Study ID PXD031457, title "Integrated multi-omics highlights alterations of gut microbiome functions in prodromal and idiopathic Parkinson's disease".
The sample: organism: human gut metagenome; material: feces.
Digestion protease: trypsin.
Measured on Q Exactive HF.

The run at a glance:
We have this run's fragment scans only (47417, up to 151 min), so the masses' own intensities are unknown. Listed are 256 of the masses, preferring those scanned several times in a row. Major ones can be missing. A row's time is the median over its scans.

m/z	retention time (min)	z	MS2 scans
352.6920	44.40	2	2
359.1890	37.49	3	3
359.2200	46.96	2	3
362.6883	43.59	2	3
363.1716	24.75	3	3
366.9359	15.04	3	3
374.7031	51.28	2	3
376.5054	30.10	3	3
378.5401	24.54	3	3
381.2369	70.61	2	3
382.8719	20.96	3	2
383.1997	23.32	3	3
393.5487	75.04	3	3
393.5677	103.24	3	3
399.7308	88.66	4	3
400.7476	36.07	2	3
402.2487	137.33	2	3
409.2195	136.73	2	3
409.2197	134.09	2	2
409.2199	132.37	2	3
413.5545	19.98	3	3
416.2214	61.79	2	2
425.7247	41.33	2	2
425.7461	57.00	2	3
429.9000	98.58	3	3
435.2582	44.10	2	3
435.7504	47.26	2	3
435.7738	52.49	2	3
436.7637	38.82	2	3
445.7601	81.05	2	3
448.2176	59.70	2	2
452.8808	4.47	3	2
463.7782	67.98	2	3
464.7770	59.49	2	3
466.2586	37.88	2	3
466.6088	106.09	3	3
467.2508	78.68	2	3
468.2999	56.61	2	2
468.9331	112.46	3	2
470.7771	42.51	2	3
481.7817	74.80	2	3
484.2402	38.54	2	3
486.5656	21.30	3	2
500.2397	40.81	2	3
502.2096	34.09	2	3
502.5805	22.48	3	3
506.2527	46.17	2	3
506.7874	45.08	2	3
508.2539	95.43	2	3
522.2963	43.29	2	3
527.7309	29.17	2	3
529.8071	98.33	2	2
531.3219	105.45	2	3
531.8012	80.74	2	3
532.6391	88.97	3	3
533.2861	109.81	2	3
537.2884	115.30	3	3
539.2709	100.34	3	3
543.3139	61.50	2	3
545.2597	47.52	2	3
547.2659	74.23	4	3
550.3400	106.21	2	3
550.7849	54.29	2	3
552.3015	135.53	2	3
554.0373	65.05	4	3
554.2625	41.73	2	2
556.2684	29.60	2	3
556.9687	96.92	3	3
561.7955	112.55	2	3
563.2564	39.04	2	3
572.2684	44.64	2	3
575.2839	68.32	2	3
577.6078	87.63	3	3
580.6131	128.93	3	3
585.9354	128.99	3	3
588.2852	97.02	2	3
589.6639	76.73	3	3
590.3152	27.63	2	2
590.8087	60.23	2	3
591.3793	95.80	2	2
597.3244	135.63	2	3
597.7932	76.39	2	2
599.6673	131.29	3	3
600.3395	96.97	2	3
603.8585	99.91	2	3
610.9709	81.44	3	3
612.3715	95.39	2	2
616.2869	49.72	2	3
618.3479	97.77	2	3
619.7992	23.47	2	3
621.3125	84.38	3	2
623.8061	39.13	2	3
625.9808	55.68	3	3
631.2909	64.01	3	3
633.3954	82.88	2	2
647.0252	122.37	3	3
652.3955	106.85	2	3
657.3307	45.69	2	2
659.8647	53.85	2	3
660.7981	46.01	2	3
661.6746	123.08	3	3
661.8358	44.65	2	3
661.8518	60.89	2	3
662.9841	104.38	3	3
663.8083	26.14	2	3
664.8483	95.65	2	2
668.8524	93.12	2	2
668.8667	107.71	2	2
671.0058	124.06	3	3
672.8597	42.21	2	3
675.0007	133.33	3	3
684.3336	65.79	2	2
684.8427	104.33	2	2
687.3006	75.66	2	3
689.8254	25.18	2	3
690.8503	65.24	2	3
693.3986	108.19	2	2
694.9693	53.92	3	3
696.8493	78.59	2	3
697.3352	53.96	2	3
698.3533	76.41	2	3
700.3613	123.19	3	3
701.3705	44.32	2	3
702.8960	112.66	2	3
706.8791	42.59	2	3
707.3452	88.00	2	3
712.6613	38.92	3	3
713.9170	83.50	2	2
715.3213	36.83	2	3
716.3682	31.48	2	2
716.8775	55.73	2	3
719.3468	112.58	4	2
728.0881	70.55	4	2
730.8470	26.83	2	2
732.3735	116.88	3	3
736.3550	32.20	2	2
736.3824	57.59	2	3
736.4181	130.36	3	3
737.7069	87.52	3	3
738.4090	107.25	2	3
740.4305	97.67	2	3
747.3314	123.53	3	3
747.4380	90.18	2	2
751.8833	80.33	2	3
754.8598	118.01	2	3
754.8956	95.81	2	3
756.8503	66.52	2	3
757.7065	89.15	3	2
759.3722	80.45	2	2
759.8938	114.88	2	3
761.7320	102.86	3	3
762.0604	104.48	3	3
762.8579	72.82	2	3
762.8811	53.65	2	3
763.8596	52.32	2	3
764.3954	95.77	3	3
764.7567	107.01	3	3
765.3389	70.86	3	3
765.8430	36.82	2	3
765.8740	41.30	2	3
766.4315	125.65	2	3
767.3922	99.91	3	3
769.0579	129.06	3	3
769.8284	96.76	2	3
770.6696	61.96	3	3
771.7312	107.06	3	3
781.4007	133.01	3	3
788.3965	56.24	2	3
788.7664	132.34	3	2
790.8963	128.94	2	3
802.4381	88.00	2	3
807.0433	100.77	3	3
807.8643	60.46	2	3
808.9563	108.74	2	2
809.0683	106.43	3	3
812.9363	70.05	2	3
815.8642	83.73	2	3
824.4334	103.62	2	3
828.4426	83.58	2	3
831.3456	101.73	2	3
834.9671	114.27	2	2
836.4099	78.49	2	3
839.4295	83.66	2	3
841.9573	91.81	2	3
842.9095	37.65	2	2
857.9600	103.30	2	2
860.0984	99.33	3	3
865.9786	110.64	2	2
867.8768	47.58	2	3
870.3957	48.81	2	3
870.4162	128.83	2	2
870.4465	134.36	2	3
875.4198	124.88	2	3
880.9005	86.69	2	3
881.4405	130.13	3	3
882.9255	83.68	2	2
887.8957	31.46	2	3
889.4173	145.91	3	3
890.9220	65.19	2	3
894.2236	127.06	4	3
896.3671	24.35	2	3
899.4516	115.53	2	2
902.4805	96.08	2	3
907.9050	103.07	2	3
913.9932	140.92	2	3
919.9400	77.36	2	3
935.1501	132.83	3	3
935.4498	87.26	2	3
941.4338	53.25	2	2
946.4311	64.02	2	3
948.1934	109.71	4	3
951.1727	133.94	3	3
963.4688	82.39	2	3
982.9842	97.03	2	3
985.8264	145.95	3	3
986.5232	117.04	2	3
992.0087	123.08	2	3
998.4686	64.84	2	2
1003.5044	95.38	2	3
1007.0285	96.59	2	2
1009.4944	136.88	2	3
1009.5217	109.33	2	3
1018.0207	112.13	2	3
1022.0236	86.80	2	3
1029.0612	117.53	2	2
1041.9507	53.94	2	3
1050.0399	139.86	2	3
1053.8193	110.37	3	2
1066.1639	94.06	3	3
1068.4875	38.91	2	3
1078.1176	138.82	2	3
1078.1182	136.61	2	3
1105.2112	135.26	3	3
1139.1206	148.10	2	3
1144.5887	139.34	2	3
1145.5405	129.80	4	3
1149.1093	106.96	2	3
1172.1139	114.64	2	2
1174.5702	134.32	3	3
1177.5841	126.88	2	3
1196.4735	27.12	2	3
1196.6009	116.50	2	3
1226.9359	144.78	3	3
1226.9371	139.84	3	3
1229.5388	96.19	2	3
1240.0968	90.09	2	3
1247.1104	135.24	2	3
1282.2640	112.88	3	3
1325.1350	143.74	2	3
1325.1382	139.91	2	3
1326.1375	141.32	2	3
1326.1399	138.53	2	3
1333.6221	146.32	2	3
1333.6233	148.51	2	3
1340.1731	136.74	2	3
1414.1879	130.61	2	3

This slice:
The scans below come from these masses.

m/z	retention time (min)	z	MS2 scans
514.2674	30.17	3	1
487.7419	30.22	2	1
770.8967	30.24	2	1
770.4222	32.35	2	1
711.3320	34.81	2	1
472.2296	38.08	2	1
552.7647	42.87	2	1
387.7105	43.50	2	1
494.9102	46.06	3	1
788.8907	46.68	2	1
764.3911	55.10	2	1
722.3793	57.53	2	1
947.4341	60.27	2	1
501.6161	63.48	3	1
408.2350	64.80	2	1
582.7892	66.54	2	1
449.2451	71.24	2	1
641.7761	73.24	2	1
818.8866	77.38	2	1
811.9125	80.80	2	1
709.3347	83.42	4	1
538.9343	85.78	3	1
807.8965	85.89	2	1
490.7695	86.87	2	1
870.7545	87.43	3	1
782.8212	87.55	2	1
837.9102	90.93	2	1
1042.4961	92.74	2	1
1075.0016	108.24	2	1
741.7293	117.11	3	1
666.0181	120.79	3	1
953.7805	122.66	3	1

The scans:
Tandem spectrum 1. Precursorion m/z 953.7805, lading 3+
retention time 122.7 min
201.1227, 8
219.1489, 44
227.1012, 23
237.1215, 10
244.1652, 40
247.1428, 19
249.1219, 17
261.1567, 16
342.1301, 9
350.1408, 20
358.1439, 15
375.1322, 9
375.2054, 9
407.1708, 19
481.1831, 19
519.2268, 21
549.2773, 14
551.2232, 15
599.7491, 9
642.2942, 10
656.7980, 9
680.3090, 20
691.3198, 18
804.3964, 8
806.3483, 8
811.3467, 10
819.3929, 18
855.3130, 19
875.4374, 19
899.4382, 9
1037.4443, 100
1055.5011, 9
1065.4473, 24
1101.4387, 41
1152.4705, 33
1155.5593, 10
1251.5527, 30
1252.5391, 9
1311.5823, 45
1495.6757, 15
Best match: FVC(cam)VDPHDMPIIAVIDPEMMSSMPK (confident, 99%)
Peak annotations: 219.15: a2 | 227.10: int(PE) | 244.17: y2 | 247.14: b2 | 342.13: int(DPE) | 358.14: int(PEM) | 375.13: int(C(cam)VD) | 375.21: y3 | 407.17: b3 | 481.18: int(PHDM) | 519.23: y9++ | 549.28: y5 | 551.22: b9++ | 599.75: b10++ | 680.31: y6 | 691.32: int(PHDMPI) | 811.35: y7 | 1037.44: y9 | 1101.44: b9 | 1152.47: y10 | 1311.58: b11

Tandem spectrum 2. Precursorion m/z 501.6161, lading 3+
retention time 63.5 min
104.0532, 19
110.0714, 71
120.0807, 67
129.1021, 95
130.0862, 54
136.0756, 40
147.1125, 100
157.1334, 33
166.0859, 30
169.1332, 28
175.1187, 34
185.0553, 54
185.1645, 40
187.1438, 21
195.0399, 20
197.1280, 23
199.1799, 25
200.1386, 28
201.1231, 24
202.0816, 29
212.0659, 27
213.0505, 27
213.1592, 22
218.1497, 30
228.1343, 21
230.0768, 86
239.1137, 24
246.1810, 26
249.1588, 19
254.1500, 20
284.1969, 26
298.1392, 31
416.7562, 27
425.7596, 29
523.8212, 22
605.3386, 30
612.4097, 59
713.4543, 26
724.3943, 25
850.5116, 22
Best match: DNINPVHTPGVLVK (confident, 99%)
Peak annotations: 110.07: immonium H | 129.10: y1-H2O | 130.09: y1-NH3 | 147.11: y1 | 169.13: int(PV-CO) | 185.16: int(VL-CO) | 197.13: int(PV) | 200.14: int(NI-CO) | 202.08: a2 | 212.07: b2-H2O | 213.05: b2-NH3 | 213.16: int(VL) | 228.13: int(NI) | 230.08: b2 | 239.11: int(HT) | 246.18: y2 | 254.15: int(PGV) | 416.76: y8-H2O++ | 425.76: y8++ | 523.82: y10++ | 612.41: y6 | 713.45: y7 | 850.51: y8

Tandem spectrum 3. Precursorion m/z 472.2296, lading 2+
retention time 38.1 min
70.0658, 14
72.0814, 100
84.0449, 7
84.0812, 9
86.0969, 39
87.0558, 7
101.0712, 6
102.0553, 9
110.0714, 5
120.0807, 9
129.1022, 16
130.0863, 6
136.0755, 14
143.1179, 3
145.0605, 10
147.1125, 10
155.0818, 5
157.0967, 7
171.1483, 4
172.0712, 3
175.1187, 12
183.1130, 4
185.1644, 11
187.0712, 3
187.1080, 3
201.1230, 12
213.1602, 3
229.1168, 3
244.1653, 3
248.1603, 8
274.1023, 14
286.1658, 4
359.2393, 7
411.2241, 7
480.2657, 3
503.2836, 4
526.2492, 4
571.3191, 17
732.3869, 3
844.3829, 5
Best match: VGNFDYTK (confident, 99%)
Peak annotations: 72.08: immonium V | 84.08: immonium K-NH3 | 87.06: immonium N | 120.08: immonium F | 129.10: a2 | 130.09: y1-NH3 | 136.08: immonium Y | 147.11: y1 | 157.10: b2 | 172.07: int(GN) | 248.16: y2 | 411.22: y3 | 526.25: y4 | 844.38: y7

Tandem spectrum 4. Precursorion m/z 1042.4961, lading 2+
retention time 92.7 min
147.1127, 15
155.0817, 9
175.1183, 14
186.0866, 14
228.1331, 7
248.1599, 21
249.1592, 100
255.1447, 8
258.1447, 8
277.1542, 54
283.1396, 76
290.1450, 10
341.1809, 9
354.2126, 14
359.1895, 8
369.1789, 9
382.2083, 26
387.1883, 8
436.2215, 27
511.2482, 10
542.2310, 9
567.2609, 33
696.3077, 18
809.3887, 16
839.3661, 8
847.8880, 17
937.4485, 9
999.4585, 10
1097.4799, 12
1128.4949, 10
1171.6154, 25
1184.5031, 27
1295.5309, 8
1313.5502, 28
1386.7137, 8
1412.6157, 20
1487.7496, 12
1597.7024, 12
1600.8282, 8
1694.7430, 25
Best match: YILPGQVESC(cam)QLEMGMTK (confident, 99%)
Peak annotations: 147.11: y1 | 155.08: int(PG) | 186.09: int(GQ) | 228.13: int(QV) | 248.16: y2 | 249.16: a2 | 277.15: b2 | 283.14: int(PGQ) | 382.21: int(PGQV) | 436.22: y4 | 511.25: int(PGQVE) | 567.26: y5 | 696.31: y6 | 809.39: y7 | 839.37: y15-NH3++ | 847.89: y15++ | 937.45: y8 | 1097.48: y9 | 1184.50: y10 | 1295.53: y11-H2O | 1313.55: y11 | 1412.62: y12 | 1597.70: y14 | 1694.74: y15

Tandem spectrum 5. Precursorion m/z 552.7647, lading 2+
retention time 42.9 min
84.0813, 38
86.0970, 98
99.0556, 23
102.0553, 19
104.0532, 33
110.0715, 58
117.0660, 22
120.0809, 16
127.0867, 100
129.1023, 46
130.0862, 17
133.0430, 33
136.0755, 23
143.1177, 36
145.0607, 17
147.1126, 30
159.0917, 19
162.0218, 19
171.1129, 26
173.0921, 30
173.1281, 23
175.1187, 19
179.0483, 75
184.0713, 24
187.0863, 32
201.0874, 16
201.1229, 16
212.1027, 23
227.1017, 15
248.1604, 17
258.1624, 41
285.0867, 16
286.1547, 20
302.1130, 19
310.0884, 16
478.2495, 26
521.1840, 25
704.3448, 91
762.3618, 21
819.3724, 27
Best match: VWDPETETK (confident, 99%)
Peak annotations: 84.08: immonium K-NH3 | 102.06: immonium E | 129.10: y1-H2O | 130.09: y1-NH3 | 147.11: y1 | 159.09: immonium W | 248.16: y2 | 258.16: a2 | 286.15: b2 | 478.25: y4 | 704.34: y6 | 819.37: y7

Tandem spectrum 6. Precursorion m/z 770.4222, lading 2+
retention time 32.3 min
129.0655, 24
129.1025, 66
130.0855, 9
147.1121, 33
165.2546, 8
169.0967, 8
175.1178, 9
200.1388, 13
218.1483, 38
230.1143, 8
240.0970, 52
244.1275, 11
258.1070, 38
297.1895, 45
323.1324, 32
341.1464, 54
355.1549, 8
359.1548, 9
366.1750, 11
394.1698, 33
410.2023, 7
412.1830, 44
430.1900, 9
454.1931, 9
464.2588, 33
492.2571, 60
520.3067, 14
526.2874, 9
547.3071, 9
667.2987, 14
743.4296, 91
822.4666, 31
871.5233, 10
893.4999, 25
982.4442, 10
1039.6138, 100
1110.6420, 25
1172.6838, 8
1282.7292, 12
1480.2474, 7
Best match: EQTAAPAKPVTVEAK (confident, 99%)
Peak annotations: 129.10: y1-H2O | 130.09: y1-NH3 | 147.11: y1 | 169.10: int(AP) | 200.14: y2-H2O | 218.15: y2 | 230.11: a2 | 240.10: b2-H2O | 244.13: int(TAA) | 258.11: b2 | 297.19: int(PAK) | 341.15: b3-H2O | 359.15: b3 | 412.18: b4-H2O | 430.19: b4 | 520.31: y10++ | 526.29: int(PVTVE) | 547.31: y5 | 743.43: y7 | 871.52: y8 | 1039.61: y10 | 1110.64: y11 | 1282.73: y13

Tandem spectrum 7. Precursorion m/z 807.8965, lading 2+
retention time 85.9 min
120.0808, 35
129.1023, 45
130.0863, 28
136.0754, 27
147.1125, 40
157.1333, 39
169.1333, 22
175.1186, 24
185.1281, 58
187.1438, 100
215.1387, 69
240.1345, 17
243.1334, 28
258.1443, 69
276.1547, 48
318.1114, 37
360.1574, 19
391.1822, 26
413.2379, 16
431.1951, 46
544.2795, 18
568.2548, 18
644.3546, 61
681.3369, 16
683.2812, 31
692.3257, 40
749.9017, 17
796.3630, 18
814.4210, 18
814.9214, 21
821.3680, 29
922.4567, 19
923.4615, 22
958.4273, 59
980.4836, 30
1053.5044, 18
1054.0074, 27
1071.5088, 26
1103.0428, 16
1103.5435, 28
Best match: IAMDLLHEGMIDEK (confident, 99%)
Peak annotations: 129.10: y1-H2O | 130.09: y1-NH3 | 147.11: y1 | 157.13: a2 | 185.13: b2 | 258.14: y2-H2O | 276.15: y2 | 318.11: int(AMD) | 360.16: int(MDL) | 391.18: y3 | 431.20: b4 | 544.28: b5 | 692.33: y6 | 821.37: y7 | 923.46: b8 | 958.43: y8 | 980.48: b9 | 1053.50: y9-H2O | 1071.51: y9

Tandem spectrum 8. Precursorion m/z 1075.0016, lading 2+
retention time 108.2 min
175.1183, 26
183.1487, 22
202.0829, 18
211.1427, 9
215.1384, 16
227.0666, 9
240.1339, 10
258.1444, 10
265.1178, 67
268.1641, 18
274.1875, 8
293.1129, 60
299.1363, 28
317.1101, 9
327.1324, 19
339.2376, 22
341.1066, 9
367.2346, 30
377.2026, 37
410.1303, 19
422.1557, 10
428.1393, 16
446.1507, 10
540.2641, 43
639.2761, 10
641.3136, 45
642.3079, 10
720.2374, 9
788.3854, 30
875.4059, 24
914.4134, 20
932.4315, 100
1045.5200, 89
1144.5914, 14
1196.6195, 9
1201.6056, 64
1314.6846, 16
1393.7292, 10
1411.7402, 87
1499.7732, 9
Best match: YEEDNSPLGVIGSFTYTEK (confident, 99%)
Peak annotations: 183.15: int(PL-CO) | 202.08: int(NS) | 211.14: int(PL) | 258.14: y2-H2O | 265.12: a2 | 268.16: int(PLG) | 293.11: b2 | 299.14: int(NSP) | 317.11: int(DNS) | 367.23: int(PLGV) | 377.20: y3 | 422.16: b3 | 446.15: int(EDNS) | 540.26: y4 | 641.31: y5 | 720.24: b6-H2O | 788.39: y6 | 875.41: y7 | 914.41: y8-H2O | 932.43: y8 | 1045.52: y9 | 1144.59: y10 | 1201.61: y11 | 1314.68: y12 | 1393.73: y13-H2O | 1411.74: y13

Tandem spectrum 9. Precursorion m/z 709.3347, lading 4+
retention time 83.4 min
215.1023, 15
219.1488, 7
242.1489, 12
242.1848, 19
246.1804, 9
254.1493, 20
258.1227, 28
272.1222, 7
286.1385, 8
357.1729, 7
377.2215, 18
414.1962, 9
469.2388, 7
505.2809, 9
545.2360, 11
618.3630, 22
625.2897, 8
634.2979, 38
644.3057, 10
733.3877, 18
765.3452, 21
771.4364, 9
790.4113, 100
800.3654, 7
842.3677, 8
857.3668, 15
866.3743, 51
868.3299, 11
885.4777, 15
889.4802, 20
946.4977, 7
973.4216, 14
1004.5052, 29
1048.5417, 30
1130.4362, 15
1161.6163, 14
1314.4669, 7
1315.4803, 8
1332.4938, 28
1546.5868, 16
Best match: GTLKPDSTHSNEFDSDVDVGDLQMVK (probable, 90%)
Peak annotations: 215.10: int(DV) | 242.15: int(LQ) | 242.18: int(LK) | 246.18: y2 | 254.15: b3-H2O | 272.12: int(DVG) | 286.14: int(GDL) | 377.22: y3 | 414.20: int(GDLQ) | 469.24: b9++ | 505.28: y4 | 618.36: y5 | 625.29: b12-H2O++ | 634.30: b12++ | 733.39: y6 | 765.35: b14++ | 790.41: y7 | 857.37: b16-H2O++ | 866.37: b16++ | 889.48: y8 | 973.42: b18++ | 1004.51: y9

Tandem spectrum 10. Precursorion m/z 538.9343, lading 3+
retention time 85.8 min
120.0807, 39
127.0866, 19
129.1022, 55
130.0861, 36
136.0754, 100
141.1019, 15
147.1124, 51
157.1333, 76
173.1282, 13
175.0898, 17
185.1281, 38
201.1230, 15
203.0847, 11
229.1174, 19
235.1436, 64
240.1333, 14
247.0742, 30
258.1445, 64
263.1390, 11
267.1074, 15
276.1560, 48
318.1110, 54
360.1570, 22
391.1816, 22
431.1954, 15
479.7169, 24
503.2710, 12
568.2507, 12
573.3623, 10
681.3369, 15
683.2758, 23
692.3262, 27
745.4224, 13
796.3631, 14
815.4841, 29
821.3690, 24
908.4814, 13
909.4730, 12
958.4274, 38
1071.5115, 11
Same neutral mass as scan 7, in a different charge state and at about the same time. The peaks in common include scan 7's b4, y1, y2, y3, y6, y7, y8 and y9.
Best match: IAMDLLHEGMIDEK (confident, 99%)
Peak annotations: 129.10: y1-H2O | 130.09: y1-NH3 | 147.11: y1 | 157.13: a2 | 175.09: int(AM-CO) | 185.13: b2 | 201.12: int(DL-CO) | 203.08: int(AM) | 229.12: int(DL) | 247.07: int(MD) | 258.14: y2-H2O | 267.11: int(HE) | 276.16: y2 | 318.11: int(AMD) | 360.16: int(MDL) | 391.18: y3 | 431.20: b4 | 479.72: y8++ | 692.33: y6 | 821.37: y7 | 958.43: y8 | 1071.51: y9

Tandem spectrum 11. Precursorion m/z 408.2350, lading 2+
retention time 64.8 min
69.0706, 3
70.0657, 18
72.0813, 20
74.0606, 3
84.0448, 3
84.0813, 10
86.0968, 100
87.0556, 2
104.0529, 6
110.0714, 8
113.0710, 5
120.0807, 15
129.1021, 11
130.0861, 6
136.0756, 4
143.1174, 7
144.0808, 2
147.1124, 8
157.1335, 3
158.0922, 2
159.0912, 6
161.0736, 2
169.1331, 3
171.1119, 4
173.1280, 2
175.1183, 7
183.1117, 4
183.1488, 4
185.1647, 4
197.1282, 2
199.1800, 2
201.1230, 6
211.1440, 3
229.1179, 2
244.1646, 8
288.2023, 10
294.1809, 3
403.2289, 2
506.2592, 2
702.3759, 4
Best match: LGLEDLR (unlikely, 25%) or IGLEDLR (unlikely, 25%) or IGIEDLR (unlikely, 25%)
I/L variants: identical fragment masses.
Peak annotations (best match): 84.04: immonium E-H2O | 86.10: immonium L/I | 143.12: a2 | 158.09: y1-NH3 | 171.11: b2 | 175.12: y1 | 201.12: int(DL-CO) | 229.12: int(DL) | 288.20: y2 | 403.23: y3 | 702.38: y6

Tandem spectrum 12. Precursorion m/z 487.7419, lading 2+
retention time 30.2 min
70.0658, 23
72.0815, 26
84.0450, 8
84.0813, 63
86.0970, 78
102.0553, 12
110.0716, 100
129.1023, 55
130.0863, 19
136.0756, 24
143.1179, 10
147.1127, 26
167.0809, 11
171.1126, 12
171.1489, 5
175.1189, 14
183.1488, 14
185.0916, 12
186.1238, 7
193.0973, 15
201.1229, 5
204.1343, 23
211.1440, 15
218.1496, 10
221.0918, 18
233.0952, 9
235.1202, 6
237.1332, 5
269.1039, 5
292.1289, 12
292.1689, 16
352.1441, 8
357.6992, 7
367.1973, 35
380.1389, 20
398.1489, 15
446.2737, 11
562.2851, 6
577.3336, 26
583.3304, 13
Best match: EMHPIYGK (confident, 98%)
Peak annotations: 70.07: immonium P | 84.05: immonium E-H2O | 84.08: immonium K-NH3 | 86.10: immonium L/I | 102.06: a1 | 110.07: immonium H | 129.10: y1-H2O | 130.09: y1-NH3 | 136.08: immonium Y | 147.11: y1 | 183.15: int(PI-CO) | 186.12: y2-H2O | 193.10: int(YG-CO) | 204.13: y2 | 211.14: int(PI) | 221.09: int(YG) | 233.10: a2 | 235.12: int(HP) | 269.10: int(MH) | 357.70: y6++ | 367.20: y3 | 380.14: b3-H2O | 398.15: b3 | 577.33: y5

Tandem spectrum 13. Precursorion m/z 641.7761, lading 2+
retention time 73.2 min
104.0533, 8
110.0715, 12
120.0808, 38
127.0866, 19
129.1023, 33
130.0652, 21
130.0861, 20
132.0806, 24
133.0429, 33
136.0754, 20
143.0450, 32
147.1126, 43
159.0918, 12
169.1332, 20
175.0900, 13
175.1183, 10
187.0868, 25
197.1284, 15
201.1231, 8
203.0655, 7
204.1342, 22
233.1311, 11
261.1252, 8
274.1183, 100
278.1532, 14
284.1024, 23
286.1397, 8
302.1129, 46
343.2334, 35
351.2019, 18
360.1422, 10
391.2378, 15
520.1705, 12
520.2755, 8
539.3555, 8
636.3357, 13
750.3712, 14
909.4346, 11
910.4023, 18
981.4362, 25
Best match: DWAC(cam)TEELMK (confident, 99%)
Peak annotations: 104.05: immonium M | 129.10: y1-H2O | 130.09: y1-NH3 | 133.04: immonium C(cam) | 147.11: y1 | 159.09: immonium W | 261.13: y2-NH3 | 274.12: a2 | 278.15: y2 | 284.10: b2-H2O | 302.11: b2 | 360.14: int(TEE) | 391.24: y3 | 520.17: int(C(cam)TEE) | 520.28: y4 | 750.37: y6 | 910.40: y7 | 981.44: y8

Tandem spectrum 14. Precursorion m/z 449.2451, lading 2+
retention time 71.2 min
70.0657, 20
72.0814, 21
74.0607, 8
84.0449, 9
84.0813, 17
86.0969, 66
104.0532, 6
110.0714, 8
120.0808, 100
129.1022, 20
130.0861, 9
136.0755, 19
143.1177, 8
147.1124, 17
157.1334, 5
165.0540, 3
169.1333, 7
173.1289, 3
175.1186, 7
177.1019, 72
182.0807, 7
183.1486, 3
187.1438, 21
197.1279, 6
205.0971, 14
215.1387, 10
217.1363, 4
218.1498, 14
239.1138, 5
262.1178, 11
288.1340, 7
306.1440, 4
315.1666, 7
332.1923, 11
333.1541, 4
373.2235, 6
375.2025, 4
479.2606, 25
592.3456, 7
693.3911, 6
Best match: GFTIFNAK (confident, 99%)
Peak annotations: 74.06: immonium T | 84.08: immonium K-NH3 | 86.10: immonium L/I | 120.08: immonium F | 129.10: y1-H2O | 130.09: y1-NH3 | 147.11: y1 | 177.10: a2 | 187.14: int(TI-CO) | 197.13: int(TI-H2O) | 205.10: b2 | 215.14: int(TI) | 218.15: y2 | 262.12: int(FN) | 288.13: b3-H2O | 306.14: b3 | 315.17: y3-NH3 | 332.19: y3 | 333.15: int(FNA) | 375.20: int(IFN) | 479.26: y4 | 592.35: y5 | 693.39: y6

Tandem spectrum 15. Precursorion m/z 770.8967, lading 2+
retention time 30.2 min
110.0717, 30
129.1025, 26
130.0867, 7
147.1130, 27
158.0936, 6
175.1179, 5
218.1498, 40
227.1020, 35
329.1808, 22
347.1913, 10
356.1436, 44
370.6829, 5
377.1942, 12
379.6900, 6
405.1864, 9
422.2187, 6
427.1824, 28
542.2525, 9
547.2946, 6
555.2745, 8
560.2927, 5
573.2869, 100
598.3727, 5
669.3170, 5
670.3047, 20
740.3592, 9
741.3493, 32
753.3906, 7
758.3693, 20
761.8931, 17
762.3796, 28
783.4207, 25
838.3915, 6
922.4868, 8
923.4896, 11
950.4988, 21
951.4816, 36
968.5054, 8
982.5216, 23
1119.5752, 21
Best match: QGVHHGAAPIPEEAK (confident, 99%)
Peak annotations: 110.07: immonium H | 129.10: y1-H2O | 130.09: y1-NH3 | 147.11: y1 | 158.09: a2 | 218.15: y2 | 227.10: int(PE) | 329.18: y3-H2O | 347.19: y3 | 356.14: int(PEE) | 370.68: b8-H2O++ | 379.69: b8++ | 405.19: b4-NH3 | 422.22: b4 | 427.18: int(PEEA) | 542.25: b5-NH3 | 555.27: y5-H2O | 560.29: y11++ | 573.29: y5 | 669.32: b7-H2O | 670.30: b7-NH3 | 740.36: b8-H2O | 741.35: b8-NH3 | 758.37: b8 | 761.89: parent-H2O++ | 762.38: parent-NH3++ | 783.42: y7 | 838.39: b9-NH3 | 950.50: b10-H2O | 951.48: b10-NH3 | 968.51: b10 | 982.52: y10 | 1119.58: y11

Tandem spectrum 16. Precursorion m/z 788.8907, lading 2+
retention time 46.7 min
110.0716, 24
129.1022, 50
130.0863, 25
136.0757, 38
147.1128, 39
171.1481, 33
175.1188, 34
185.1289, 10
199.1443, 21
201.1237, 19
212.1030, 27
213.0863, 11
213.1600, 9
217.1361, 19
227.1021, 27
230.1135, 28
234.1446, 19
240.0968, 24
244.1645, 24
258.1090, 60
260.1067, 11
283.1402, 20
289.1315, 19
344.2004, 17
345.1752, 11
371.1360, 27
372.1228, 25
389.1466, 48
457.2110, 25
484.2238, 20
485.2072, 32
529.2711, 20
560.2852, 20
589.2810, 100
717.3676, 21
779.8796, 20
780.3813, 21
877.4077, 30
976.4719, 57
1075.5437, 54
Best match: QEMIVVC(cam)KPEESK (confident, 99%)
Peak annotations: 129.10: y1-H2O | 130.09: y1-NH3 | 147.11: y1 | 171.15: int(VV-CO) | 199.14: int(VV) | 213.16: int(IV) | 227.10: int(PE) | 230.11: a2 | 234.14: y2 | 240.10: b2-H2O | 258.11: b2 | 260.11: int(VC(cam)) | 289.13: int(C(cam)K) | 344.20: int(MIV) | 345.18: y3-H2O | 371.14: b3-H2O | 372.12: b3-NH3 | 389.15: b3 | 484.22: b4-H2O | 485.21: b4-NH3 | 529.27: y9-H2O++ | 589.28: y5 | 779.88: parent-H2O++ | 780.38: parent-NH3++ | 877.41: y7 | 976.47: y8 | 1075.54: y9

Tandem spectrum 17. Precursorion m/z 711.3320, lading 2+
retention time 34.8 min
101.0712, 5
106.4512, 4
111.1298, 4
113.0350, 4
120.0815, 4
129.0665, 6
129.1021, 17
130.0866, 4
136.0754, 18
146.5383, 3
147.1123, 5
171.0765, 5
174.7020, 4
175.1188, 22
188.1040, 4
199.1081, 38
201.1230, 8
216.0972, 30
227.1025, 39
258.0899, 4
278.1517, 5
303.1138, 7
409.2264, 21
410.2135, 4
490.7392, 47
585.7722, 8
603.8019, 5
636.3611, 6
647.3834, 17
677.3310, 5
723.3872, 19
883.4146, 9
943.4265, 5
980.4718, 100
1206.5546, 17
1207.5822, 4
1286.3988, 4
Best match: TNPEPC(cam)SLNPHR (confident, 99%)
Peak annotations: 175.12: y1 | 188.10: a2 | 199.11: int(PE-CO) | 201.12: int(SL) | 216.10: b2 | 227.10: int(PE) | 258.09: int(PC(cam)) | 409.23: y3 | 490.74: y8++ | 636.36: y5 | 723.39: y6 | 883.41: y7 | 980.47: y8 | 1206.55: y10

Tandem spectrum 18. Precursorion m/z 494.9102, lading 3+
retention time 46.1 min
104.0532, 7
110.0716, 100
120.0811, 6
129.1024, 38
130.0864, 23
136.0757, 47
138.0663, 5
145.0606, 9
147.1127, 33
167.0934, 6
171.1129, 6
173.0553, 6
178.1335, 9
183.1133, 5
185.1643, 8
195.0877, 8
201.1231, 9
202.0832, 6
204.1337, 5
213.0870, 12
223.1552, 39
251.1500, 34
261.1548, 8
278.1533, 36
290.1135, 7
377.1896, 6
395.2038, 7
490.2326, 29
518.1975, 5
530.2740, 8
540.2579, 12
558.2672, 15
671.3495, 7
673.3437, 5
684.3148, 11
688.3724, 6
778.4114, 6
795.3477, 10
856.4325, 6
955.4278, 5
Best match: HLGSYLQGHPDMK (confident, 99%)
Peak annotations: 104.05: immonium M | 110.07: immonium H | 129.10: y1-H2O | 130.09: y1-NH3 | 136.08: immonium Y | 145.06: int(GS) | 147.11: y1 | 167.09: int(GH-CO) | 171.11: int(LG) | 195.09: int(GH) | 213.09: int(PD) | 223.16: a2 | 251.15: b2 | 278.15: y2 | 377.19: b4-H2O | 395.20: b4 | 490.23: y4 | 530.27: a5 | 540.26: b5-H2O | 558.27: b5 | 671.35: b6 | 684.31: y6 | 795.35: y7-NH3 | 856.43: b8

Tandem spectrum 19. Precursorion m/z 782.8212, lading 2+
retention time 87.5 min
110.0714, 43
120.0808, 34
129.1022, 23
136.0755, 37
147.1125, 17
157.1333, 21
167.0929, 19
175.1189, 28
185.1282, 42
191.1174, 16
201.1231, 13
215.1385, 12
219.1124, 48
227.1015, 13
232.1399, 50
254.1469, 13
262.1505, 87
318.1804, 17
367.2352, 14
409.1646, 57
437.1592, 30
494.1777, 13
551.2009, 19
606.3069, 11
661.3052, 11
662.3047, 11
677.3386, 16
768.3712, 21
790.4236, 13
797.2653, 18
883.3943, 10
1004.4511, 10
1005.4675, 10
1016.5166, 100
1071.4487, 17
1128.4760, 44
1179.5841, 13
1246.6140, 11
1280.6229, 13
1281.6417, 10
Best match: (pyro)-QMGHGGMDFIMDSR (confident, 99%)
Peak annotations: 110.07: immonium H | 120.08: immonium F | 175.12: y1 | 262.15: y2 | 409.16: a4 | 437.16: b4 | 494.18: b5 | 551.20: b6 | 768.37: y6 | 797.27: b8 | 883.39: y7 | 1071.45: y9 | 1128.48: y10

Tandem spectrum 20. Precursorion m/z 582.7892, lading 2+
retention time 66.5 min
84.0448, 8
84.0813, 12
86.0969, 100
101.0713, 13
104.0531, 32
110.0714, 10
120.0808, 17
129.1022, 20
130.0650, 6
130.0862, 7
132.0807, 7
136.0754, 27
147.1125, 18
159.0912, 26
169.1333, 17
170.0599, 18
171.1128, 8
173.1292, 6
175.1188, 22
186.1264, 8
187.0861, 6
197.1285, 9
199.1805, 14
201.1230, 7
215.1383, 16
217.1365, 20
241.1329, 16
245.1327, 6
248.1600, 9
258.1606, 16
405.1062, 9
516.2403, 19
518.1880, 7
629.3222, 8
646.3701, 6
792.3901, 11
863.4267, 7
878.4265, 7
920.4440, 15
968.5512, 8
Best match: LGMAYLPEDR (probable, 95%)
Peak annotations: 84.04: immonium E-H2O | 86.10: immonium L/I | 104.05: immonium M | 136.08: immonium Y | 171.11: b2 | 175.12: y1 | 516.24: y4 | 629.32: y5 | 792.39: y6 | 863.43: y7

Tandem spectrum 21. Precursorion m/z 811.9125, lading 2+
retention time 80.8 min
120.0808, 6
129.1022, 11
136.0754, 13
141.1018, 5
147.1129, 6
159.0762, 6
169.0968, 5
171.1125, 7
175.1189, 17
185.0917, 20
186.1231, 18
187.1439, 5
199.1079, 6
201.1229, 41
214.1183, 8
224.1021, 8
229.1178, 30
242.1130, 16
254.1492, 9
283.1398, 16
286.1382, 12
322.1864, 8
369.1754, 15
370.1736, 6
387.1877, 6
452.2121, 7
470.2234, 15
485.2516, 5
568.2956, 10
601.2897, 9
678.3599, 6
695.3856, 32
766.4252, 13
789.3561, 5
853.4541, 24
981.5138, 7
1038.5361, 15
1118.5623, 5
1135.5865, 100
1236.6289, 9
Best match: DLGTTPGQSAPLYFR (confident, 99%)
Peak annotations: 120.08: immonium F | 136.08: immonium Y | 141.10: int(AP-CO) | 159.08: int(GT) | 169.10: int(AP) | 171.11: int(LG) | 175.12: y1 | 199.11: int(TP) | 201.12: a2 | 229.12: b2 | 283.14: int(PGQ) | 286.14: b3 | 322.19: y2 | 369.18: b4-H2O | 370.17: int(PGQS) | 387.19: b4 | 470.22: b5-H2O | 485.25: y3 | 568.30: y10++ | 678.36: y5-NH3 | 695.39: y5 | 766.43: y6 | 853.45: y7 | 981.51: y8 | 1038.54: y9 | 1118.56: y10-NH3 | 1135.59: y10 | 1236.63: y11

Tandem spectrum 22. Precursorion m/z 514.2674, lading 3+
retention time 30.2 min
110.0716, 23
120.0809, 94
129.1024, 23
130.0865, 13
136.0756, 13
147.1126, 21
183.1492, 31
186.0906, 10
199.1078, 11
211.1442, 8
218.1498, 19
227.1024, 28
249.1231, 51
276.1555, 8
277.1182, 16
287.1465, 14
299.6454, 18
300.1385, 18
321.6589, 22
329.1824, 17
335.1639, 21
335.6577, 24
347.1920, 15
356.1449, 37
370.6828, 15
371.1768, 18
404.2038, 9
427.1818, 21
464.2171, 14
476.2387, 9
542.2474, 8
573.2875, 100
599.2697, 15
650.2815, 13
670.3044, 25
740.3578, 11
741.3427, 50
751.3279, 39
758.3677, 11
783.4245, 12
Same neutral mass as scan 15, in a different charge state and at about the same time. Shared peaks include scan 15's b8, y1, y2, y3, y5 and y7.
Best match: QGVHHGAAPIPEEAK (confident, 99%)
Peak annotations: 110.07: immonium H | 129.10: y1-H2O | 130.09: y1-NH3 | 147.11: y1 | 183.15: int(PI-CO) | 199.11: int(PE-CO) | 211.14: int(PI) | 218.15: y2 | 227.10: int(PE) | 287.15: y5++ | 299.65: b6-H2O++ | 300.14: b6-NH3++ | 329.18: y3-H2O | 335.16: b7-H2O++ | 335.66: b7-NH3++ | 347.19: y3 | 356.14: int(PEE) | 370.68: b8-H2O++ | 371.18: b8-NH3++ | 404.20: b4-H2O | 427.18: int(PEEA) | 476.24: y4 | 542.25: b5-NH3 | 573.29: y5 | 599.27: b6-NH3 | 670.30: b7-NH3 | 740.36: b8-H2O | 741.34: b8-NH3 | 758.37: b8 | 783.42: y7

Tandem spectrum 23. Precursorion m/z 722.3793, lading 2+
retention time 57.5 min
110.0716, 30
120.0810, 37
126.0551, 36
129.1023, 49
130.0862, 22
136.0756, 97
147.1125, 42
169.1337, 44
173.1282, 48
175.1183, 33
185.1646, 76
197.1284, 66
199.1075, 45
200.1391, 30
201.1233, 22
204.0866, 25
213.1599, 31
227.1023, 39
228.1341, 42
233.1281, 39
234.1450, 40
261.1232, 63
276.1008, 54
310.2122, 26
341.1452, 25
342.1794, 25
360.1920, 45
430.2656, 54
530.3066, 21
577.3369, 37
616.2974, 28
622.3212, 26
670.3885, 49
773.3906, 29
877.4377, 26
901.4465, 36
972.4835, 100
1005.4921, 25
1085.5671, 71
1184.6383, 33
Best match: IVPENQADFPVSK (confident, 98%)
Peak annotations: 120.08: immonium F | 129.10: y1-H2O | 130.09: y1-NH3 | 147.11: y1 | 185.16: a2 | 213.16: b2 | 234.15: y2 | 310.21: b3 | 341.15: int(PEN) | 430.27: y4 | 577.34: y5 | 616.30: y11++ | 1005.49: y9

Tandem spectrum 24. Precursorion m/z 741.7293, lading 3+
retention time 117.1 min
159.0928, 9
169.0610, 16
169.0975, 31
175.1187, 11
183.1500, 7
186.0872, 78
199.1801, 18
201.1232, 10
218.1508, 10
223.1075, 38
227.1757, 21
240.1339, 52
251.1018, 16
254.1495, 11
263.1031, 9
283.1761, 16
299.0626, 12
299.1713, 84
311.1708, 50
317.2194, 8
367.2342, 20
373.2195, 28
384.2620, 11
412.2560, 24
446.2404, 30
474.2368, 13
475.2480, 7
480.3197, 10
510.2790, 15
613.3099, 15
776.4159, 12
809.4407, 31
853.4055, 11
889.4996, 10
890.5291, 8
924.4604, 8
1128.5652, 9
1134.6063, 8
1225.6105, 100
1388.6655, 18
Best match: GQLLIPAAAYPGFDWLHPTR (confident, 99%)
Peak annotations: 159.09: immonium W | 169.06: b2-NH3 | 169.10: int(PA) | 175.12: y1 | 186.09: b2 | 199.18: int(LL-CO) | 227.18: int(LL) | 240.13: int(PAA) | 263.10: int(FD) | 299.17: b3 | 311.17: int(PAAA) | 373.22: y3 | 384.26: a4 | 412.26: b4 | 474.24: int(PAAAY) | 510.28: y4 | 613.31: y10++ | 809.44: y6 | 924.46: y7 | 1128.57: y9 | 1225.61: y10 | 1388.67: y11

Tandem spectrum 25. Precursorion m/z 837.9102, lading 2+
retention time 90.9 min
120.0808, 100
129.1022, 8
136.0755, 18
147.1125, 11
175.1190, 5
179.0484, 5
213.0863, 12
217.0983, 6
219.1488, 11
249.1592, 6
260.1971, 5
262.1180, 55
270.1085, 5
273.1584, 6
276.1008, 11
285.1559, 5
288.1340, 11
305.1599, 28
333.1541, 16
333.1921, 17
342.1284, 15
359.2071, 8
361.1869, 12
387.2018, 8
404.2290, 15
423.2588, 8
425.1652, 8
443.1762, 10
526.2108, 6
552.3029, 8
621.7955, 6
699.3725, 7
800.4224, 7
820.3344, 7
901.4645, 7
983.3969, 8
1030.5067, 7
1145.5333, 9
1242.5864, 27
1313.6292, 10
Best match: GGFVAPDETTFEYIK with an M+1 precursor (confident, 99%)
Peak annotations: 120.08: immonium F | 129.10: y1-H2O | 136.08: immonium Y | 147.11: y1 | 213.09: int(PD) | 260.20: y2 | 262.12: b3 | 333.19: a4 | 342.13: int(PDE) | 361.19: b4 | 423.26: y3 | 443.18: int(PDET) | 552.30: y4 | 621.80: y10++ | 699.37: y5 | 800.42: y6 | 901.46: y7 | 1030.51: y8 | 1145.53: y9 | 1242.59: y10 | 1313.63: y11

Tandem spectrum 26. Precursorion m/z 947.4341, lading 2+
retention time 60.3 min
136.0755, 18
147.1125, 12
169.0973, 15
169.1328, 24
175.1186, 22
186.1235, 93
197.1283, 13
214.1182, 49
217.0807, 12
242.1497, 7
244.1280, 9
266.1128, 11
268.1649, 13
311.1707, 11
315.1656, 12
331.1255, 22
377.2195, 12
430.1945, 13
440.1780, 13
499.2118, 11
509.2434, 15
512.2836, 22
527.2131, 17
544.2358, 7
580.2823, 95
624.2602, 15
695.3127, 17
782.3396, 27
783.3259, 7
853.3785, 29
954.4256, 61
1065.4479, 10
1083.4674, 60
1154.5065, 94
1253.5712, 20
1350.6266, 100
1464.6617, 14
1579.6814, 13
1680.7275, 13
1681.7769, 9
Best match: NVTDNPVAETASDAGYNR (confident, 99%)
Peak annotations: 136.08: immonium Y | 169.13: int(PV-CO) | 175.12: y1 | 186.12: a2 | 197.13: int(PV) | 214.12: b2 | 217.08: int(TD) | 268.16: int(PVA) | 311.17: int(NPV) | 315.17: b3 | 331.13: int(TDN) | 430.19: b4 | 509.24: y4 | 527.21: b5-NH3 | 544.24: b5 | 580.28: y5 | 624.26: b6-NH3 | 695.31: y6 | 782.34: y7 | 853.38: y8 | 954.43: y9 | 1065.45: y10-H2O | 1083.47: y10 | 1154.51: y11 | 1253.57: y12 | 1350.63: y13 | 1464.66: y14 | 1579.68: y15 | 1680.73: y16

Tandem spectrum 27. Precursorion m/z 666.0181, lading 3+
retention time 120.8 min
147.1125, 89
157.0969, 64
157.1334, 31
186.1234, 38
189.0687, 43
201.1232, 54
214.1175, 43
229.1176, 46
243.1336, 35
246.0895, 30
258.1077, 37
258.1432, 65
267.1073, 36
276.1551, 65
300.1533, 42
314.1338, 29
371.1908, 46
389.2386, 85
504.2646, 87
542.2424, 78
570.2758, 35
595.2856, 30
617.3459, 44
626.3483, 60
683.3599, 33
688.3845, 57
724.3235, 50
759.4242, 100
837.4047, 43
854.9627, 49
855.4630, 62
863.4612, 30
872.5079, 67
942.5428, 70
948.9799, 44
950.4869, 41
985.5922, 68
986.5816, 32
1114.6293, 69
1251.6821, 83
Best match: VGMGAESIHELLAAIDLEK (confident, 99%)
Peak annotations: 147.11: y1 | 157.10: b2 | 189.07: int(GM) | 201.12: int(SI) | 229.12: int(ID) | 243.13: int(EL) | 246.09: int(GMG) | 258.11: int(GAE) | 258.14: y2-H2O | 267.11: int(HE) | 276.16: y2 | 300.15: int(AID) | 371.19: int(AAID) | 389.24: y3 | 504.26: y4 | 617.35: y5 | 626.35: y11++ | 688.38: y6 | 759.42: y7 | 854.96: y16++ | 855.46: y16++ isotope | 872.51: y8 | 948.98: y18++ | 985.59: y9 | 1114.63: y10 | 1251.68: y11

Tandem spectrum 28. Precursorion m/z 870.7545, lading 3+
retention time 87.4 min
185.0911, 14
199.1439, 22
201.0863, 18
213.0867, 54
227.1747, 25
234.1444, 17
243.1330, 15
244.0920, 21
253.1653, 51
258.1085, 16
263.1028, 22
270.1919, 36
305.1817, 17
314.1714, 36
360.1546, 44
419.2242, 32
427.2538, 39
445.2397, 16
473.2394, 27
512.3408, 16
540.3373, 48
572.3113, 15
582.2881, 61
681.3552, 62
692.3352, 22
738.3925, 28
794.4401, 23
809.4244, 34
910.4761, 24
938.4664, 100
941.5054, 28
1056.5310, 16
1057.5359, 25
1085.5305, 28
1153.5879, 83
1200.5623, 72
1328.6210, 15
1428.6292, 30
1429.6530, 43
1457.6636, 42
Best match: IRPQNEAEFDQEPDFIVYNASK (confident, 99%)
Peak annotations: 185.09: int(PD-CO) | 201.09: int(EA) | 213.09: int(PD) | 234.14: y2 | 244.09: int(NE) | 253.17: b2-NH3 | 258.11: int(QE) | 263.10: int(FD) | 270.19: b2 | 305.18: y3 | 360.15: int(PDF) | 419.22: y4 | 473.24: int(PDFI) | 572.31: int(PDFIV) | 582.29: y5 | 681.36: y6 | 738.39: b6 | 794.44: y7 | 809.42: b7 | 910.48: a8 | 938.47: b8 | 941.51: y8 | 1056.53: y9 | 1057.54: a9 | 1085.53: b9 | 1153.59: y10 | 1200.56: b10 | 1328.62: b11 | 1457.66: b12

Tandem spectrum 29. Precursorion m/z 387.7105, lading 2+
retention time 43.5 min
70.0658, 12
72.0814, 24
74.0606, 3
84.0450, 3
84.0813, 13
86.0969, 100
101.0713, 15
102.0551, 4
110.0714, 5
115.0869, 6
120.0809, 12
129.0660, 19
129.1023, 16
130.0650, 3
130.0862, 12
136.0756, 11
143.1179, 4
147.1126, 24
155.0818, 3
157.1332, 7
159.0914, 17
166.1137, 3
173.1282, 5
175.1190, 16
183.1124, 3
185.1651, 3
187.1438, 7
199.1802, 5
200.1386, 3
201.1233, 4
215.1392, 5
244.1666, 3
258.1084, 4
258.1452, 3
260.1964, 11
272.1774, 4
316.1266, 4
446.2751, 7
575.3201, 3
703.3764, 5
Best match: AGAEWLK (probable, 95%)
Peak annotations: 84.05: immonium E-H2O | 84.08: immonium K-NH3 | 86.10: immonium L/I | 101.07: a2 | 102.06: immonium E | 129.07: b2 | 129.10: y1-H2O | 130.09: y1-NH3 | 147.11: y1 | 159.09: immonium W | 258.11: int(GAE) | 260.20: y2 | 316.13: int(EW) | 446.28: y3 | 575.32: y4 | 703.38: y6

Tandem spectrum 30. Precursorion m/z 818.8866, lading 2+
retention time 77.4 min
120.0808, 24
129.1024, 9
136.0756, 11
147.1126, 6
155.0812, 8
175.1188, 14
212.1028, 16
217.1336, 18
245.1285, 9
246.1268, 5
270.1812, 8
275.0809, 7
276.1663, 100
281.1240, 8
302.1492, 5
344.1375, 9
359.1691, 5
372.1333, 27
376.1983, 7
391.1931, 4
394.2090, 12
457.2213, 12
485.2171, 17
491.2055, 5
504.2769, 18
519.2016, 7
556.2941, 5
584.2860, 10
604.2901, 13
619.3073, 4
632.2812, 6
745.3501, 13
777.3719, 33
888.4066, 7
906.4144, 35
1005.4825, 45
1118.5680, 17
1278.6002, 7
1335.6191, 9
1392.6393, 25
Best match: FPGGC(cam)IVEGTDLDTR (confident, 99%)
Peak annotations: 120.08: immonium F | 155.08: int(PG) | 175.12: y1 | 212.10: int(PGG) | 217.13: a2 | 245.13: b2 | 275.08: int(GGC(cam)) | 276.17: y2 | 302.15: b3 | 359.17: b4 | 372.13: int(PGGC(cam)) | 391.19: y3 | 485.22: int(PGGC(cam)I) | 491.21: a5 | 504.28: y4 | 519.20: b5 | 584.29: int(PGGC(cam)IV) | 604.29: a6 | 619.31: y5 | 632.28: b6 | 745.35: y14++ | 777.37: y7 | 888.41: y8-H2O | 906.41: y8 | 1005.48: y9 | 1118.57: y10 | 1278.60: y11 | 1335.62: y12 | 1392.64: y13

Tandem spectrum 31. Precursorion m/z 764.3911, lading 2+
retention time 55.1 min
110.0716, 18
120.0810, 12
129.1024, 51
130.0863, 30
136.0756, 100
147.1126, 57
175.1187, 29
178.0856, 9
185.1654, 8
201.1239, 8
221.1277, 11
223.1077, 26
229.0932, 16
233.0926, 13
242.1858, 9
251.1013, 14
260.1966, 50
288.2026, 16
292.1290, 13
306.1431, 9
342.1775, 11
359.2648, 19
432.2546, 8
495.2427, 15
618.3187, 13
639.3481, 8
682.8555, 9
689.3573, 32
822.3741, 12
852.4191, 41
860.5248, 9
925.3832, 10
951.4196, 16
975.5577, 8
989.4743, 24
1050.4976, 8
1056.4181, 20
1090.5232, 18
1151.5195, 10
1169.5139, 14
Best match: YSSNTDKEMIVLK (confident, 99%)
Peak annotations: 129.10: y1-H2O | 130.09: y1-NH3 | 136.08: immonium Y | 147.11: y1 | 223.11: a2 | 233.09: b2-H2O | 242.19: y2-H2O | 251.10: b2 | 260.20: y2 | 359.26: y3 | 639.35: y11++ | 682.86: y12++ | 860.52: y7 | 925.38: b8 | 975.56: y8 | 1056.42: b9 | 1151.52: b10-H2O | 1169.51: b10

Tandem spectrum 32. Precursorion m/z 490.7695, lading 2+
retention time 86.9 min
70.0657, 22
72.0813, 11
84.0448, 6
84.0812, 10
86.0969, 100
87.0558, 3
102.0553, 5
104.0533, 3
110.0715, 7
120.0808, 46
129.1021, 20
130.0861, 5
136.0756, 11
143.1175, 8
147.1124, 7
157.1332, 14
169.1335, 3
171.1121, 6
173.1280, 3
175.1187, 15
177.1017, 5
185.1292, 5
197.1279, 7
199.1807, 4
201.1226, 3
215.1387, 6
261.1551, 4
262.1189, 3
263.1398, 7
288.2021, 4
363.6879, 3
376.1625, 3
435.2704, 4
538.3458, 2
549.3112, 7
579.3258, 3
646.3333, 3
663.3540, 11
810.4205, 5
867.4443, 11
Best match: LGFNNFLR (confident, 99%)
Peak annotations: 86.10: immonium L/I | 87.06: immonium N | 120.08: immonium F | 143.12: a2 | 171.11: b2 | 175.12: y1 | 262.12: int(FN) | 288.20: y2 | 376.16: int(FNN) | 435.27: y3 | 549.31: y4 | 646.33: y5-NH3 | 663.35: y5 | 810.42: y6 | 867.44: y7

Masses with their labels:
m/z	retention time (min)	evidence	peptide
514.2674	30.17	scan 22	QGVHHGAAPIPEEAK
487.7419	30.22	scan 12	EMHPIYGK
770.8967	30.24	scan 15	QGVHHGAAPIPEEAK
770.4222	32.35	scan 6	EQTAAPAKPVTVEAK
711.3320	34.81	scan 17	TNPEPC(cam)SLNPHR
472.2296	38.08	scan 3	VGNFDYTK
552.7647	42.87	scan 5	VWDPETETK
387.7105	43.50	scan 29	AGAEWLK
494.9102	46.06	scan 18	HLGSYLQGHPDMK
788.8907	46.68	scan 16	QEMIVVC(cam)KPEESK
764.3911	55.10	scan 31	YSSNTDKEMIVLK
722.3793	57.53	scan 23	IVPENQADFPVSK
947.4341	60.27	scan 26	NVTDNPVAETASDAGYNR
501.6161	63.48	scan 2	DNINPVHTPGVLVK
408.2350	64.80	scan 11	LGLEDLR (only a guess)
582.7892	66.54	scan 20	LGMAYLPEDR
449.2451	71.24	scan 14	GFTIFNAK
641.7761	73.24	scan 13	DWAC(cam)TEELMK
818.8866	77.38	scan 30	FPGGC(cam)IVEGTDLDTR
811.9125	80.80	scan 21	DLGTTPGQSAPLYFR
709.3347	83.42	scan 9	GTLKPDSTHSNEFDSDVDVGDLQMVK
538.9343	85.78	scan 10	IAMDLLHEGMIDEK
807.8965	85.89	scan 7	IAMDLLHEGMIDEK
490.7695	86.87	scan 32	LGFNNFLR
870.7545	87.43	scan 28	IRPQNEAEFDQEPDFIVYNASK
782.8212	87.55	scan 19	(pyro)-QMGHGGMDFIMDSR
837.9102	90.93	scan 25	GGFVAPDETTFEYIK with an M+1 precursor
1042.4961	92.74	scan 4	YILPGQVESC(cam)QLEMGMTK
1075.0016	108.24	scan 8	YEEDNSPLGVIGSFTYTEK
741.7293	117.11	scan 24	GQLLIPAAAYPGFDWLHPTR
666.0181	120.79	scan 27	VGMGAESIHELLAAIDLEK
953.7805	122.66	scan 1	FVC(cam)VDPHDMPIIAVIDPEMMSSMPK